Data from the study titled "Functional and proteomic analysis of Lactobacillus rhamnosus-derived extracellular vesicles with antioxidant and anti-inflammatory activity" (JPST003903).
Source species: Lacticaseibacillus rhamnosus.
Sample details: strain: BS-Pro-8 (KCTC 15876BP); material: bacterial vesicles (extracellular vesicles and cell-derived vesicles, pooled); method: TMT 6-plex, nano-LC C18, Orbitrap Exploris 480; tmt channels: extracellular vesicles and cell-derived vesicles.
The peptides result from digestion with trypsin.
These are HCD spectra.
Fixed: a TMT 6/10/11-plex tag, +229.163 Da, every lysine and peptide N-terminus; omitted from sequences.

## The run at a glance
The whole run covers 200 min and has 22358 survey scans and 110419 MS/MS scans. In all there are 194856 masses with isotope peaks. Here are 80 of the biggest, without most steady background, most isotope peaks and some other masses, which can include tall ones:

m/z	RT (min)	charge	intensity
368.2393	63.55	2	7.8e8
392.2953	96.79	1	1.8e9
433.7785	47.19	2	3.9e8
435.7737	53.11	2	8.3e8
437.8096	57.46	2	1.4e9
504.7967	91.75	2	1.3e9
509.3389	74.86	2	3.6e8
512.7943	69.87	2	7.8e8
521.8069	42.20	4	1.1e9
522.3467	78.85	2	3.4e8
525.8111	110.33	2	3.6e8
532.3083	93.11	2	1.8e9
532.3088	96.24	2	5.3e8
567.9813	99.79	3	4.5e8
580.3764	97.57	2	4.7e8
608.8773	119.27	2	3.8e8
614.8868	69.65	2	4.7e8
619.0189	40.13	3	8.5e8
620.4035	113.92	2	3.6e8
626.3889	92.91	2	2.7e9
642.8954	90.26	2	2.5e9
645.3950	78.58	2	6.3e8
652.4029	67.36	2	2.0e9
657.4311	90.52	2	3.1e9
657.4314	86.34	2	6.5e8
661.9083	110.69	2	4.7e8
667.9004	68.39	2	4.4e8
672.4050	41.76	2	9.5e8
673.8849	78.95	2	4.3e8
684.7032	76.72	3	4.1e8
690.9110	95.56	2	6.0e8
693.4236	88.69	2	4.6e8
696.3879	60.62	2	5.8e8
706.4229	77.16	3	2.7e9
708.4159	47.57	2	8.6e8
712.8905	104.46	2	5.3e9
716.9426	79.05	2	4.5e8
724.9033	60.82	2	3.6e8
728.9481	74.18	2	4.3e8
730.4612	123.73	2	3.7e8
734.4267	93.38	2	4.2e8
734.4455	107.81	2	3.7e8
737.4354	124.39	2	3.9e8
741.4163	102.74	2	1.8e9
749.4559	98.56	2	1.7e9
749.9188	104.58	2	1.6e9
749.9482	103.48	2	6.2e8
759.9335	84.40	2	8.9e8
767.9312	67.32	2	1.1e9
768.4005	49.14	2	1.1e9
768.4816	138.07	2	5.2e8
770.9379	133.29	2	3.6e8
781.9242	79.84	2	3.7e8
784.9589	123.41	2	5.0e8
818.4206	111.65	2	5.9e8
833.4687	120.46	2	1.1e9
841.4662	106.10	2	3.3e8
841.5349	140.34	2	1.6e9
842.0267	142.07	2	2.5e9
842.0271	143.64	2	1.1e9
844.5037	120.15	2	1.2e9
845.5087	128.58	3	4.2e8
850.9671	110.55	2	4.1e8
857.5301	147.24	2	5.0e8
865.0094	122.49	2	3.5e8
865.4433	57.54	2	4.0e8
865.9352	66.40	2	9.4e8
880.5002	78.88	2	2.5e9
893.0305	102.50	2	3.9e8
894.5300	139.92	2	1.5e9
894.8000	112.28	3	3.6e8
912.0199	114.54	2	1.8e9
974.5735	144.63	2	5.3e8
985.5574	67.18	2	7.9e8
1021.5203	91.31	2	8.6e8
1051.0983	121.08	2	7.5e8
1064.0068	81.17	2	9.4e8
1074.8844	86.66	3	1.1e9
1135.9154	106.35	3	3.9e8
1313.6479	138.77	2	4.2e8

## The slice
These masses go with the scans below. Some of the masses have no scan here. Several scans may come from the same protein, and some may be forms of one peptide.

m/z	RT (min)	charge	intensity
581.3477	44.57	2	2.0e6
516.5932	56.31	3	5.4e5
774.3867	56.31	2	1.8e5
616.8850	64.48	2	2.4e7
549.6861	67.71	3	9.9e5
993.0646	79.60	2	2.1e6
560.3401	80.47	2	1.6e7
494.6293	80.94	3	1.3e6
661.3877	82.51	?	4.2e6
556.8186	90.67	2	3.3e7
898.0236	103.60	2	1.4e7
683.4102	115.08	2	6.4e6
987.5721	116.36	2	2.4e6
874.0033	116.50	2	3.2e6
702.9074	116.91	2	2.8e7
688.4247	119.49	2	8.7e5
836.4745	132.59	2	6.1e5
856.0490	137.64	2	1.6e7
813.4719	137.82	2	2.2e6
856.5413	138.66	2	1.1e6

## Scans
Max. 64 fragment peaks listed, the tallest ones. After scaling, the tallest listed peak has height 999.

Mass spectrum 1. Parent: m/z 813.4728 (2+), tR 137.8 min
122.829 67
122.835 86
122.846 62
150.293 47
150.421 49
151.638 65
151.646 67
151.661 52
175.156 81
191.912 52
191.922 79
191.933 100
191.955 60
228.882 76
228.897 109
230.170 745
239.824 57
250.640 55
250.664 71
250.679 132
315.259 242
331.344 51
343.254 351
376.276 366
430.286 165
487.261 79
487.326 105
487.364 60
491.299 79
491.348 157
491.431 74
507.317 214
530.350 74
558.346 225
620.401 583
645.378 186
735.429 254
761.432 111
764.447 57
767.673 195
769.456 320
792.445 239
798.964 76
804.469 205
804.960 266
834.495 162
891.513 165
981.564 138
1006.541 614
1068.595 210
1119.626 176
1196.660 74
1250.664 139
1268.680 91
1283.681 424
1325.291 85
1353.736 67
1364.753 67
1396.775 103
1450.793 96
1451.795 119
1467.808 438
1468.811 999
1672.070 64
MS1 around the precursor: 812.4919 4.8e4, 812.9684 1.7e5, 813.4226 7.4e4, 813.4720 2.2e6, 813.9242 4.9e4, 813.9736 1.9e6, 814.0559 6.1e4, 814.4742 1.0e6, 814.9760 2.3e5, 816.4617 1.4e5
Fragment ions:
y1 +K	376.276
y2 +M	507.317
y3 +L	620.401
y4 +D	735.429
y5 +V	834.495
y6 +F	981.564
y7 +S	1068.595
y8 +Q	1196.660
y9 +S	1283.681
b1 +L	343.254
b2 +S	430.286
b3 +Q	558.346
b4 +S	645.378
b5 +F	792.445
b6 +V	891.513
b7 +D	1006.541
b8 +L	1119.626
b9 +M	1250.664
a1	315.259
a3	530.350
a5	764.447
prec-H2O++	804.469
prec-NH3++	804.960
cleaved tag	230.170
Candidate peptides: {"LSQSFVDLMK": "high"}
From: Iron-sulfur cluster biosynthesis family protein (HWN39_12955, A0A171J7P5)

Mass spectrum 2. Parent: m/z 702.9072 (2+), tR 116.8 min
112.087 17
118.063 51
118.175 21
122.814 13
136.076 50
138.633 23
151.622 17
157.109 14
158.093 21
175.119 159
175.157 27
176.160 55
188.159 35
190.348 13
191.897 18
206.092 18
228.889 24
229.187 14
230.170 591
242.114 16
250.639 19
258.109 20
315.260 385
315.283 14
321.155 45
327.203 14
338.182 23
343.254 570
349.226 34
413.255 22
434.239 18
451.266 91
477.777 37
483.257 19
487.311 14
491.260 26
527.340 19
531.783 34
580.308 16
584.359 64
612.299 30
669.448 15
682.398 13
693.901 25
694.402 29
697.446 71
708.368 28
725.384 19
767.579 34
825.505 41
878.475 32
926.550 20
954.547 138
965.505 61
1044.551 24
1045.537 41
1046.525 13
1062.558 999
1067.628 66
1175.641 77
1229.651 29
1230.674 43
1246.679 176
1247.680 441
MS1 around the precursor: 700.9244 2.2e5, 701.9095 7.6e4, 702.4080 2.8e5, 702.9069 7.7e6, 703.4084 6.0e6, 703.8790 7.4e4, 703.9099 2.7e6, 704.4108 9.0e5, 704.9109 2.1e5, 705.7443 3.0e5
Fragment ions:
y1 +R	175.119
y2 +Y	338.182
y3 +L	451.266
y4 +E	580.308
y5 +Q	708.368
y7 +GL	878.475
y8 +S	965.505
y8++	483.257
y9 +P	1062.558
y9++	531.783
b1 +L	343.254
b3 +PS	527.340
b4 +G	584.359
b5 +L	697.446
b6 +Q	825.505
b7 +E	954.547
b8 +L	1067.628
y1-H2O	157.109
y1-NH3	158.093
y2-NH3	321.155
y3-NH3	434.239
y9-H2O	1044.551
y9-NH3	1045.537
a1	315.260
a5	669.448
a7	926.550
prec-H2O++	693.901
internal-PSG	242.114
internal-QE	258.109
internal-PSGLQE	612.299
imm R-NH3	112.087
imm Y	136.076
cleaved tag	230.170
prec-H2O++ iso1	694.402
Candidate peptides: {"LPSGLQELYR": "high"}
From: Protein translocase subunit SecY (secY, A0AAP7FXS0)

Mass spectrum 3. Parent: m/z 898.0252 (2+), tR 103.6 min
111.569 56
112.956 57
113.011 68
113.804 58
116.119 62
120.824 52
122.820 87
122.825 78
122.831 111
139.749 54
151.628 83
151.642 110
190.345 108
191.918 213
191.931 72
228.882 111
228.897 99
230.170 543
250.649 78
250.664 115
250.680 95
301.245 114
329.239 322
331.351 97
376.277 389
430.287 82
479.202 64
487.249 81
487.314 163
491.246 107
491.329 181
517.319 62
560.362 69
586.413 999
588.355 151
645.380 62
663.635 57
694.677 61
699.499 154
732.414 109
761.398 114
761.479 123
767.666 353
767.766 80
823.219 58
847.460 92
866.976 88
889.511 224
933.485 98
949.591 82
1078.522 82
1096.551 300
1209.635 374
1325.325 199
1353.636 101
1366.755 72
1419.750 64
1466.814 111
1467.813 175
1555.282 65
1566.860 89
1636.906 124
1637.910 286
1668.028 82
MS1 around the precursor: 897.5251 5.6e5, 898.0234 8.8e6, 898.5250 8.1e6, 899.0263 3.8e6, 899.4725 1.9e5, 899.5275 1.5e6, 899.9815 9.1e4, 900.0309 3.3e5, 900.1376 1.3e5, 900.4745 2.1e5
Fragment ions:
y1 +K	376.277
y3 +PL	586.413
y4 +L	699.499
y6 +SY	949.591
y12	1466.814
b1 +V	329.239
b2 +T	430.287
b3 +S	517.319
b4 +A	588.355
b5 +G	645.380
b6 +S	732.414
b8 +NS	933.485
b9 +Y	1096.551
b10 +L	1209.635
a1	301.245
a4	560.362
prec-NH3++	889.511
cleaved tag	230.170
y12 iso1	1467.813
Candidate peptides: {"VTSAGSNSYLPLK": "high"}
From: Protein translocase subunit SecY (secY, A0AAP7FXS0)

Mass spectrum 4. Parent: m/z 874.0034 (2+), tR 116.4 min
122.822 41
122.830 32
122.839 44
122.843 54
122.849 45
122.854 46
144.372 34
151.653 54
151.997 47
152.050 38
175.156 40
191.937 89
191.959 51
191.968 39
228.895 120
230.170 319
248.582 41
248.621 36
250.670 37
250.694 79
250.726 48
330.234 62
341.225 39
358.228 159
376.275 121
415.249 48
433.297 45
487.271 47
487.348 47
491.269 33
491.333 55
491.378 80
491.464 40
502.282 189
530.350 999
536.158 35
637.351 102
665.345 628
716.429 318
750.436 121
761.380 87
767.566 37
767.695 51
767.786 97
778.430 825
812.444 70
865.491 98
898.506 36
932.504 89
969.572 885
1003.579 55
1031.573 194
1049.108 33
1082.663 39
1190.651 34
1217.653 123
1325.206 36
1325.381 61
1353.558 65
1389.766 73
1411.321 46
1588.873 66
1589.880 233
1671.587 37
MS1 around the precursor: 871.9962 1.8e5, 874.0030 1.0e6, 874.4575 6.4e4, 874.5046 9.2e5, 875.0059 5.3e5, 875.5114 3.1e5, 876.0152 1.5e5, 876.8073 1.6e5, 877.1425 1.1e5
Fragment ions:
y1 +K	376.275
y2 +G	433.297
y3 +P	530.350
y4 +W	716.429
y7 +PGV	969.572
y8 +I	1082.663
y11 +GSY	1389.766
b1 +Q	358.228
b2 +G	415.249
b3 +S	502.282
b4 +Y	665.345
b5 +I	778.430
b7 +PG	932.504
b8 +V	1031.573
b9 +W	1217.653
a1	330.234
a4	637.351
a5	750.436
a8	1003.579
prec-NH3++	865.491
cleaved tag	230.170
Candidate peptides: {"QGSYIPGVWPGK": "high"}
From: Protein translocase subunit SecY (secY, A0AAP7FXS0)

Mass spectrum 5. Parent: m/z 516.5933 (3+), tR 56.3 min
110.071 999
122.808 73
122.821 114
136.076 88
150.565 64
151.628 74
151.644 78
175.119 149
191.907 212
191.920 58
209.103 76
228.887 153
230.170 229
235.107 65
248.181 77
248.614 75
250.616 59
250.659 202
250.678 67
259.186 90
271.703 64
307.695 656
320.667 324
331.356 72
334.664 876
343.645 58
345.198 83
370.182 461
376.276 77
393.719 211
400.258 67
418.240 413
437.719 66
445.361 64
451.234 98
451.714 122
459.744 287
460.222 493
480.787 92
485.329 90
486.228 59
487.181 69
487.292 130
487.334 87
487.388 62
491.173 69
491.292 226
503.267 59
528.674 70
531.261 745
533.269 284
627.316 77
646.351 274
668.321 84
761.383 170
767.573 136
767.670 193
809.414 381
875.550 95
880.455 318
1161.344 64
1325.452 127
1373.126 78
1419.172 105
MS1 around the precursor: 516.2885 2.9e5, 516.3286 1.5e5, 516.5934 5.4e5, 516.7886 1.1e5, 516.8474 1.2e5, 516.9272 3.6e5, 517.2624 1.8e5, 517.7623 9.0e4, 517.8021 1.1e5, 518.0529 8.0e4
Fragment ions:
y1 +R	175.119
y4 +GSV	418.240
y5 +D	533.269
y6 +L	646.351
y7 +Y	809.414
y8 +A	880.455
b1 +D	345.198
b2 +D	460.222
b3 +A	531.261
b4 +H	668.321
b4++	334.664
b5++ +A	370.182
b6++ +Y	451.714
a3	503.267
internal-AH	209.103
internal-AY	235.107
imm H	110.071
imm Y	136.076
cleaved tag	230.170
Candidate peptides: {"DDAHAYLDGSVR": "high"}
From: Iron-sulfur cluster biosynthesis family protein (HWN39_12955, A0A171J7P5)

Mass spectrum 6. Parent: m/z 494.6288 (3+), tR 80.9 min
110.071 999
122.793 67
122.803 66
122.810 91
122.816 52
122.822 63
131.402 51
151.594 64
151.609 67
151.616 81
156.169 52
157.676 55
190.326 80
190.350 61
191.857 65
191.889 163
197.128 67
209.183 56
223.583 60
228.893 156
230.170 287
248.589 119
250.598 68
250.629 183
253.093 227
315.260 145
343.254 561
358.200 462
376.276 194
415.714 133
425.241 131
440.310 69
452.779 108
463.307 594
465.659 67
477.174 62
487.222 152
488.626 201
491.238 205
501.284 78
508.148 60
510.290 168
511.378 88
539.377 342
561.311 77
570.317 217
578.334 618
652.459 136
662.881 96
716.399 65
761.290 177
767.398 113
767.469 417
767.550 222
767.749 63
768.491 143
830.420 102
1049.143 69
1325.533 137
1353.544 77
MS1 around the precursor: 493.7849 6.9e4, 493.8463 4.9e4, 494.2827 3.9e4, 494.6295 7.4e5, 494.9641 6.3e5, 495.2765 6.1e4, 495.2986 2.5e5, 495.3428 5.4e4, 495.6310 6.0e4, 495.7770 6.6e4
Fragment ions:
y1 +K	376.276
y2 +S	463.307
y3 +D	578.334
y4++ +H	358.200
y5 +D	830.420
y5++	415.714
y8++ +PVL	570.317
b1 +I	343.254
b2 +P	440.310
b3 +V	539.377
b4 +L	652.459
b6++ +DH	452.779
b7++ +D	510.290
y3-NH3	561.311
b7-H2O++	501.284
a1	315.260
a3	511.378
prec-H2O+++	488.626
internal-PV	197.128
internal-DH	253.093
internal-PVLD	425.241
imm H	110.071
cleaved tag	230.170
Candidate peptides: {"IPVLDHDSK": "high"}
From: CBS domain-containing protein (E6L36_11050, A0A853J7L5)

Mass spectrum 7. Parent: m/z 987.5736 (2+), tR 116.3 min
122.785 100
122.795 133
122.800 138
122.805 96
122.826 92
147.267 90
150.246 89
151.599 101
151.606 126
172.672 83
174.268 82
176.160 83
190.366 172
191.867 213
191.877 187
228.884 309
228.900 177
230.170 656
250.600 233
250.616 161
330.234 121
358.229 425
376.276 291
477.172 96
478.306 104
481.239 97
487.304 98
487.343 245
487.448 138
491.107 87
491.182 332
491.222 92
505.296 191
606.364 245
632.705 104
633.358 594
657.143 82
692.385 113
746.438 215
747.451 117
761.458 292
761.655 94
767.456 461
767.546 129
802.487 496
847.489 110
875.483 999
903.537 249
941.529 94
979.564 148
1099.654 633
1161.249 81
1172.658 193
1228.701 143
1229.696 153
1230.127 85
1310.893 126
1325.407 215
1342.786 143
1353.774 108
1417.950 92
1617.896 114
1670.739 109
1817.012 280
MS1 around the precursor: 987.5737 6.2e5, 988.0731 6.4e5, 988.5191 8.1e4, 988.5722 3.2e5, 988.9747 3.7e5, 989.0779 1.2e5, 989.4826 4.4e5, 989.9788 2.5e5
Fragment ions:
y1 +K	376.276
y3 +TE	606.364
y5 +PV	802.487
y6 +T	903.537
y8 +PV	1099.654
y9 +E	1228.701
b1 +Q	358.229
b2 +F	505.296
b3 +Q	633.358
b4 +L	746.438
b5 +E	875.483
b8 +PVT	1172.658
y2-H2O	487.304
a1	330.234
a5	847.489
cleaved tag	230.170
y9 iso1	1229.696
Candidate peptides: {"QFQLEPVTPVTEK": "high"}
From: CBS domain-containing protein (E6L36_11050, A0A853J7L5)

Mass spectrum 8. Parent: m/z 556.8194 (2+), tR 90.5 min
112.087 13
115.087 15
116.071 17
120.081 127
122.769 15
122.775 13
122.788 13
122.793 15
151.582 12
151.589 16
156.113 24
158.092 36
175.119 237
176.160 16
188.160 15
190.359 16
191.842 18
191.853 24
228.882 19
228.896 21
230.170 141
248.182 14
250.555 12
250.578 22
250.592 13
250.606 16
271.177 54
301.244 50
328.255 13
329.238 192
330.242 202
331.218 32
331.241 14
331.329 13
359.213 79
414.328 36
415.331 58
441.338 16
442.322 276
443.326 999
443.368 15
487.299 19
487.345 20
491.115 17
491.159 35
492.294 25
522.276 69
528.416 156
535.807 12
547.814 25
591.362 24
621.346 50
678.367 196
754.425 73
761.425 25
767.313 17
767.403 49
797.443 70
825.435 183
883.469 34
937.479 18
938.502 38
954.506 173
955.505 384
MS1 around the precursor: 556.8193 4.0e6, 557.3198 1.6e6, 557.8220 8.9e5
Fragment ions:
y1 +R	175.119
y4 +GFI	492.294
y5 +V	591.362
y6 +Y	754.425
b1 +E	359.213
b2 +Y	522.276
b3 +V	621.346
b4 +G	678.367
b5 +F	825.435
y1-NH3	158.092
y2-NH3	271.177
a1	331.218
a5	797.443
prec-H2O++	547.814
imm R-NH3	112.087
imm F	120.081
cleaved tag	230.170
Candidate peptides: {"EYVGFIR": "high"}
From: Protein translocase subunit SecY (secY, A0AAP7FXS0)

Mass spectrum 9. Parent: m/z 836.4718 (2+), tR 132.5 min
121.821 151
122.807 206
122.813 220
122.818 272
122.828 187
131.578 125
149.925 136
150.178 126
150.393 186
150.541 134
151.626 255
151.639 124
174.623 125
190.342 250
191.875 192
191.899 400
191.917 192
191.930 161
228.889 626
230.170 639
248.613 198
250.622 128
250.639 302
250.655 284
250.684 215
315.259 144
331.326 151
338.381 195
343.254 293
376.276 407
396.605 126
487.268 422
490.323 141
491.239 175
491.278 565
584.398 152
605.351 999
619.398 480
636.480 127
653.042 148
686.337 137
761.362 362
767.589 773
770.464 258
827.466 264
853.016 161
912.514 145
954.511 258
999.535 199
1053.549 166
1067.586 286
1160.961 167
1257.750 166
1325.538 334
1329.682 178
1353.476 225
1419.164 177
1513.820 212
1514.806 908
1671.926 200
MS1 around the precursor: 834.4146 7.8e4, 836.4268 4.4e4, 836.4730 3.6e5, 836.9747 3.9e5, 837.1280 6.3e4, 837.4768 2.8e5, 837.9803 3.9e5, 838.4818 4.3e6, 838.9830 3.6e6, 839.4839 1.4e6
Fragment ions:
y1 +K	376.276
y4 +SGV	619.398
y7 +GYD	954.511
y8 +I	1067.586
y10 +FD	1329.682
b1 +L	343.254
b2 +F	490.323
b3 +D	605.351
b7	1053.549
a1	315.259
prec-H2O++	827.466
cleaved tag	230.170
Candidate peptides: {"LFDIGYDSGVK": "high"}
From: PTS system mannose/fructose/sorbose family transporter subunit IID (HWN39_14365, A0A7Y7UL72)

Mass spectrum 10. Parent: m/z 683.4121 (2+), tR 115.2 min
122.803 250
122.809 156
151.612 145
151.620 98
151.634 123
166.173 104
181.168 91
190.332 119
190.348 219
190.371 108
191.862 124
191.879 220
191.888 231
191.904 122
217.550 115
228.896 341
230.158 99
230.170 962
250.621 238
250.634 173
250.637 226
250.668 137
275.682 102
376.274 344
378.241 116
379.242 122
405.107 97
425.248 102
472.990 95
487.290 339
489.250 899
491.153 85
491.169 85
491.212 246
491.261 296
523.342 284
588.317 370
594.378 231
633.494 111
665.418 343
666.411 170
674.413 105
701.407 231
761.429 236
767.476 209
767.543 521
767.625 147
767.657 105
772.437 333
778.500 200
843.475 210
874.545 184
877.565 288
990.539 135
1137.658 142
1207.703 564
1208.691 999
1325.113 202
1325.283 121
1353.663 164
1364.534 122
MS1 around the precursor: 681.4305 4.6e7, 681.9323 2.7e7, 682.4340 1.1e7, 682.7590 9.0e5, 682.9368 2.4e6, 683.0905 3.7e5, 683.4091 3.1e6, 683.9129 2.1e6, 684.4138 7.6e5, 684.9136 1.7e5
Fragment ions:
y1 +K	376.274
y2 +F	523.342
y3 +A	594.378
y4 +A	665.418
y5 +L	778.500
y6 +V	877.565
b3 +GSD	489.250
b4 +V	588.317
b5 +L	701.407
b6 +A	772.437
b7 +A	843.475
b8 +F	990.539
cleaved tag	230.170
Candidate peptides: {"GSDVLAAFK": "high"}
From: Iron-sulfur cluster biosynthesis family protein (HWN39_12955, A0A171J7P5)

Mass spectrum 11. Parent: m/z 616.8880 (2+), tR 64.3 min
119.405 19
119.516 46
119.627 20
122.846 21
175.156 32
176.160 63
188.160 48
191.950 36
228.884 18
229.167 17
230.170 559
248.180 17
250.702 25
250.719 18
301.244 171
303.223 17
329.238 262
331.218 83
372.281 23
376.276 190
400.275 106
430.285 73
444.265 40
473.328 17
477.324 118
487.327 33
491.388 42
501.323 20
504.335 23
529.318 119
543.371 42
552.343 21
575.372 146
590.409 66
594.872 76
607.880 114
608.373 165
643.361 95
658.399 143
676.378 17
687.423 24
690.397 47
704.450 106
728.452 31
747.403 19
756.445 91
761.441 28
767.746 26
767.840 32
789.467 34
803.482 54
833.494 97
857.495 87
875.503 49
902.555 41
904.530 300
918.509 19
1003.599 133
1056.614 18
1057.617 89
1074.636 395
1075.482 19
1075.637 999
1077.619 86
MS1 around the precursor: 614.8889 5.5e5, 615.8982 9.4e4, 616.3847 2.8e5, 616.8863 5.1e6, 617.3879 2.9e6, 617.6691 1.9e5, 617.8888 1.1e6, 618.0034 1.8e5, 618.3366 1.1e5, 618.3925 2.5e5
Fragment ions:
y1 +K	376.276
y2 +T	477.324
y3 +L	590.409
y4 +N	704.450
y5 +E	833.494
y6 +A	904.530
b1 +V	329.238
b2 +A	400.275
b3 +E	529.318
b4 +N	643.361
b5 +L	756.445
b6 +T	857.495
y4-NH3	687.423
a1	301.244
a2	372.281
a3	501.323
a5	728.452
prec-H2O++	607.880
prec-NH3++	608.373
cleaved tag	230.170
Candidate peptides: {"VAENLTK": "fairly high"}
From: Protein translocase subunit SecY (secY, A0AAP7FXS0)

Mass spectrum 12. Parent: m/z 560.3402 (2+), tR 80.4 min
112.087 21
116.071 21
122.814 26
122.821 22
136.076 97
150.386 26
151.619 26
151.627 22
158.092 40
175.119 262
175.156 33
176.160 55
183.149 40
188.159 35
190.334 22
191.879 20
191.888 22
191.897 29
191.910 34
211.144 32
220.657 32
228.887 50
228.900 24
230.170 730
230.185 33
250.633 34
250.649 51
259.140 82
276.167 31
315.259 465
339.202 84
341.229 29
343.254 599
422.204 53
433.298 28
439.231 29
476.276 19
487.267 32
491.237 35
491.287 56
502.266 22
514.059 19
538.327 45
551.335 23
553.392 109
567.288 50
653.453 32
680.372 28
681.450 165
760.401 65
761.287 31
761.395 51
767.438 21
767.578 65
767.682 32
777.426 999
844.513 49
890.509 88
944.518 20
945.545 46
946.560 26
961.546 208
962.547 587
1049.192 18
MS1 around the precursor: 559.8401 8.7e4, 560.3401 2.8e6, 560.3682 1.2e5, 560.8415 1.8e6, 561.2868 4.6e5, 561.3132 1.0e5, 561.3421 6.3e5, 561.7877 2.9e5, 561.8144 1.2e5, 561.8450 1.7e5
Fragment ions:
y1 +R	175.119
y2 +T	276.167
y3 +Y	439.231
y4 +Q	567.288
y5 +I	680.372
y6 +P	777.426
b1 +I	343.254
b3 +PI	553.392
b4 +Q	681.450
b5 +Y	844.513
y1-NH3	158.092
y2-NH3	259.140
y3-NH3	422.204
y6-NH3	760.401
a1	315.259
a4	653.453
prec-H2O++	551.335
internal-PI-CO	183.149
internal-PI	211.144
internal-PIQ	339.202
internal-PIQY	502.266
imm R-NH3	112.087
imm Y	136.076
cleaved tag	230.170
Candidate peptides: {"IPIQYTR": "high"}
From: Protein translocase subunit SecY (secY, A0AAP7FXS0)

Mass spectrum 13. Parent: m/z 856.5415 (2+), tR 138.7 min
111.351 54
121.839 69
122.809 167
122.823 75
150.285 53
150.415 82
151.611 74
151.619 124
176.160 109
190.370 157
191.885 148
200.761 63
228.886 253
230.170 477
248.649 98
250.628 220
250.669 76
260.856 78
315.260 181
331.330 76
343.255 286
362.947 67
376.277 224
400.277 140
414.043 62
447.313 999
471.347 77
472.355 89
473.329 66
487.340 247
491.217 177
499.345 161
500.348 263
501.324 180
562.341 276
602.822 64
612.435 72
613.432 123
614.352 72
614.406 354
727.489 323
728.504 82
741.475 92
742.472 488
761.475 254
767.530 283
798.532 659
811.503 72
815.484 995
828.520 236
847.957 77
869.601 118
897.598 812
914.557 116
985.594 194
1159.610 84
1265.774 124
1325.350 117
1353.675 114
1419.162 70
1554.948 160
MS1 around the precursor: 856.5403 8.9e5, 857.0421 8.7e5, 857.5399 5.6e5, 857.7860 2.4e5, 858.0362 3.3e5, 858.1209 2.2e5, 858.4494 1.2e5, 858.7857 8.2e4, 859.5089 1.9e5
Fragment ions:
y1 +K	376.277
y2 +A	447.313
y3 +N(+0.98)	562.341
y6 +PGV	815.484
y7 +V	914.557
y8 +A	985.594
b1 +L	343.255
b2 +G	400.277
b3 +T	501.324
b4 +L	614.406
b5 +I	727.489
b6 +A	798.532
b7 +V	897.598
b11	1265.774
a1	315.260
a3	473.329
a7	869.601
cleaved tag	230.170
Candidate peptides: {"LGTLIAVPGVN(+0.98)AK": "high"}
From: Protein translocase subunit SecY (secY, A0AAP7FXS0)

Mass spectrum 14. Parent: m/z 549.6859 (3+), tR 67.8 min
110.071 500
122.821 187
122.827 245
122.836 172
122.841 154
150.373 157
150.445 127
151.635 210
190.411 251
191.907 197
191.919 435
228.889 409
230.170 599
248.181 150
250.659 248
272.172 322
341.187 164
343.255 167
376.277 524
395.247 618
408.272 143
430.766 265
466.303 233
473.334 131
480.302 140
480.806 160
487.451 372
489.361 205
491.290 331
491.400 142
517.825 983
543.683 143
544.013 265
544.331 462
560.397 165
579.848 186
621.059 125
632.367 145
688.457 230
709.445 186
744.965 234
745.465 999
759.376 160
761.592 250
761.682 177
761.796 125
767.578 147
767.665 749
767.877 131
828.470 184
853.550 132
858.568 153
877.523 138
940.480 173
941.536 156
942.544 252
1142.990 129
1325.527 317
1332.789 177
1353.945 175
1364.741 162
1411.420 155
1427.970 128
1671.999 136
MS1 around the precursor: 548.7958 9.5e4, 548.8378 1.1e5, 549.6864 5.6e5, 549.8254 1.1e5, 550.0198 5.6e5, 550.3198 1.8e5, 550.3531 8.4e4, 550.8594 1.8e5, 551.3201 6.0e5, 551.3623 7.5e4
Fragment ions:
y1 +K	376.277
y2 +L	489.361
y3 +A	560.397
y4 +Q	688.457
y6 +AV	858.568
b3++ +SKD	395.247
b4++ +A	430.766
b5++ +V	480.302
b6++ +Q	544.331
b7++ +A	579.848
prec-H2O+++	543.683
prec-NH3+++	544.013
cleaved tag	230.170
b5++ iso1	480.806
Candidate peptides: {"SKDAVQALK": "high"}
From: PTS system mannose/fructose/sorbose family transporter subunit IID (HWN39_14365, A0A7Y7UL72)

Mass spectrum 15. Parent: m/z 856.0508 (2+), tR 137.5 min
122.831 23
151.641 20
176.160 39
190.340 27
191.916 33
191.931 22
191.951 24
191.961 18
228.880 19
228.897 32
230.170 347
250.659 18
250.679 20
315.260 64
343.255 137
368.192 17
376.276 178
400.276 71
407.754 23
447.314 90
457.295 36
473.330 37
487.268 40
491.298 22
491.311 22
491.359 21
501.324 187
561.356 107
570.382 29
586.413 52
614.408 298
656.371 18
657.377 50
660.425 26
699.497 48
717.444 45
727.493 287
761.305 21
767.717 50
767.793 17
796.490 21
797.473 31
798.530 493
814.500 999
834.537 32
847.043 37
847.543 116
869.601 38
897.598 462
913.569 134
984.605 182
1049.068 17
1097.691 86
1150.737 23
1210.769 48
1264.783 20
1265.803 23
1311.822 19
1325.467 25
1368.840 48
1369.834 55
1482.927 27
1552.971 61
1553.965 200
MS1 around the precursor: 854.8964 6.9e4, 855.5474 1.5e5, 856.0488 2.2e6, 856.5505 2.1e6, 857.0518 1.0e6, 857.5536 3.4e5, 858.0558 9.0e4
Relative to scan 13, the neutral mass is about 0.98 Da lighter. The peaks in common include scan 13's b2, b3, b4, b5, b6, b7, y1 and y2. Shifted by that mass: that scan's b11 to 1264.783, y3 to 561.356, y6 to 814.500, y7 to 913.569, y8 to 984.605.
Fragment ions:
y1 +K	376.276
y2 +A	447.314
y3 +N	561.356
y4 +V	660.425
y5 +G	717.444
y6 +P	814.500
y6++	407.754
y7 +V	913.569
y8 +A	984.605
y9 +I	1097.691
y10 +L	1210.769
y11 +T	1311.822
y12 +G	1368.840
b1 +L	343.255
b2 +G	400.276
b3 +T	501.324
b4 +L	614.408
b5 +I	727.493
b6 +A	798.530
b7 +V	897.598
b10 +PGV	1150.737
b11 +N	1264.783
y6-NH3	797.473
a1	315.260
a3	473.330
a4	586.413
a5	699.497
a7	869.601
prec-H2O++	847.043
prec-NH3++	847.543
internal-PGVN	368.192
cleaved tag	230.170
y12 iso1	1369.834
Candidate peptides: {"LGTLIAVPGVNAK": "high"}
From: Protein translocase subunit SecY (secY, A0AAP7FXS0)

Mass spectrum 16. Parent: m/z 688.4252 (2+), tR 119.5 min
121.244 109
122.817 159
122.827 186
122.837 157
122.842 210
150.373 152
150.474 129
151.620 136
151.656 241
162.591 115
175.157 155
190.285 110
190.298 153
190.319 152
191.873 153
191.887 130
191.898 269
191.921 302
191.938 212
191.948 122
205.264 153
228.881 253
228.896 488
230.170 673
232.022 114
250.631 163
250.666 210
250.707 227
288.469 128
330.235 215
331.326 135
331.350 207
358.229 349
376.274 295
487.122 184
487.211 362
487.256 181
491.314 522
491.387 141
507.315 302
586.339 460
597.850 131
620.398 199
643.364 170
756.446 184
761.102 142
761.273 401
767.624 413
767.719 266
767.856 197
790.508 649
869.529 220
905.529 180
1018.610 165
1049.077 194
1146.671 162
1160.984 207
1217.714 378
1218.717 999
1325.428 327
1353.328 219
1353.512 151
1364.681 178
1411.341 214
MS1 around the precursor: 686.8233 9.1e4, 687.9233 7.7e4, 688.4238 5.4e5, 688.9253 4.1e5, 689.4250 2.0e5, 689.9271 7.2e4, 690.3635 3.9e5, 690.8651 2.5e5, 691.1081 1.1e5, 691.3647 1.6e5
Fragment ions:
y1 +K	376.274
y2 +M	507.315
y3 +L	620.398
y5 +GL	790.508
y6 +D	905.529
y7 +L	1018.610
b1 +Q	358.229
b3 +LD	586.339
b4 +G	643.364
b5 +L	756.446
b6 +L	869.529
a1	330.235
cleaved tag	230.170
Candidate peptides: {"QLDGLLMK": "high"}
From: Protein translocase subunit SecY (secY, A0AAP7FXS0)

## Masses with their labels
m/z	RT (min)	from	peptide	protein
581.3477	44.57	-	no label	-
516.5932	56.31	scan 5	DDAHAYLDGSVR	Iron-sulfur cluster biosynthesis family protein (A0A171J7P5)
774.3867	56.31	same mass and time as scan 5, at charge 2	DDAHAYLDGSVR	Iron-sulfur cluster biosynthesis family protein (A0A171J7P5)
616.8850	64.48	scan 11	VAENLTK	secY
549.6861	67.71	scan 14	SKDAVQALK	PTS system mannose/fructose/sorbose family transporter subunit IID (A0A7Y7UL72)
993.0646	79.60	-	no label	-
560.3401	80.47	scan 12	IPIQYTR	secY
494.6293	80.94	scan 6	IPVLDHDSK	CBS domain-containing protein (A0A853J7L5)
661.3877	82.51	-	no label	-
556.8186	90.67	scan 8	EYVGFIR	secY
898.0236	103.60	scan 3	VTSAGSNSYLPLK	secY
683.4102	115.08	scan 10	GSDVLAAFK	Iron-sulfur cluster biosynthesis family protein (A0A171J7P5)
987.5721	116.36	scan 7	QFQLEPVTPVTEK	CBS domain-containing protein (A0A853J7L5)
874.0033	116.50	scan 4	QGSYIPGVWPGK	secY
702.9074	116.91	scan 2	LPSGLQELYR	secY
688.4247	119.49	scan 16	QLDGLLMK	secY
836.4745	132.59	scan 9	LFDIGYDSGVK	PTS system mannose/fructose/sorbose family transporter subunit IID (A0A7Y7UL72)
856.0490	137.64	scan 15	LGTLIAVPGVNAK	secY
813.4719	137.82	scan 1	LSQSFVDLMK	Iron-sulfur cluster biosynthesis family protein (A0A171J7P5)
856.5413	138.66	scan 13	LGTLIAVPGVN(+0.98)AK	secY

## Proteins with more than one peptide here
- Scans 1, 5 and 10: 3 peptides of Iron-sulfur cluster biosynthesis family protein (HWN39_12955, A0A171J7P5). These scans cover residues 6-15, 99-110 and 114-122 of its 132 residues.
- Scans 2, 3, 4, 8, 11, 12, 13, 15 and 16: 8 peptides of Protein translocase subunit SecY (secY, A0AAP7FXS0). These scans cover residues 30-42, 191-200, 242-248, 250-262, 337-355, 416-423 and 425-431 of its 440 residues.
- Scans 6 and 7: 2 peptides of CBS domain-containing protein (E6L36_11050, A0A853J7L5). These scans cover residues 48-56 and 147-159 of its 161 residues.
- Scans 9 and 14: 2 peptides of PTS system mannose/fructose/sorbose family transporter subunit IID (HWN39_14365, A0A7Y7UL72). These scans cover residues 102-110 and 166-176 of its 283 residues.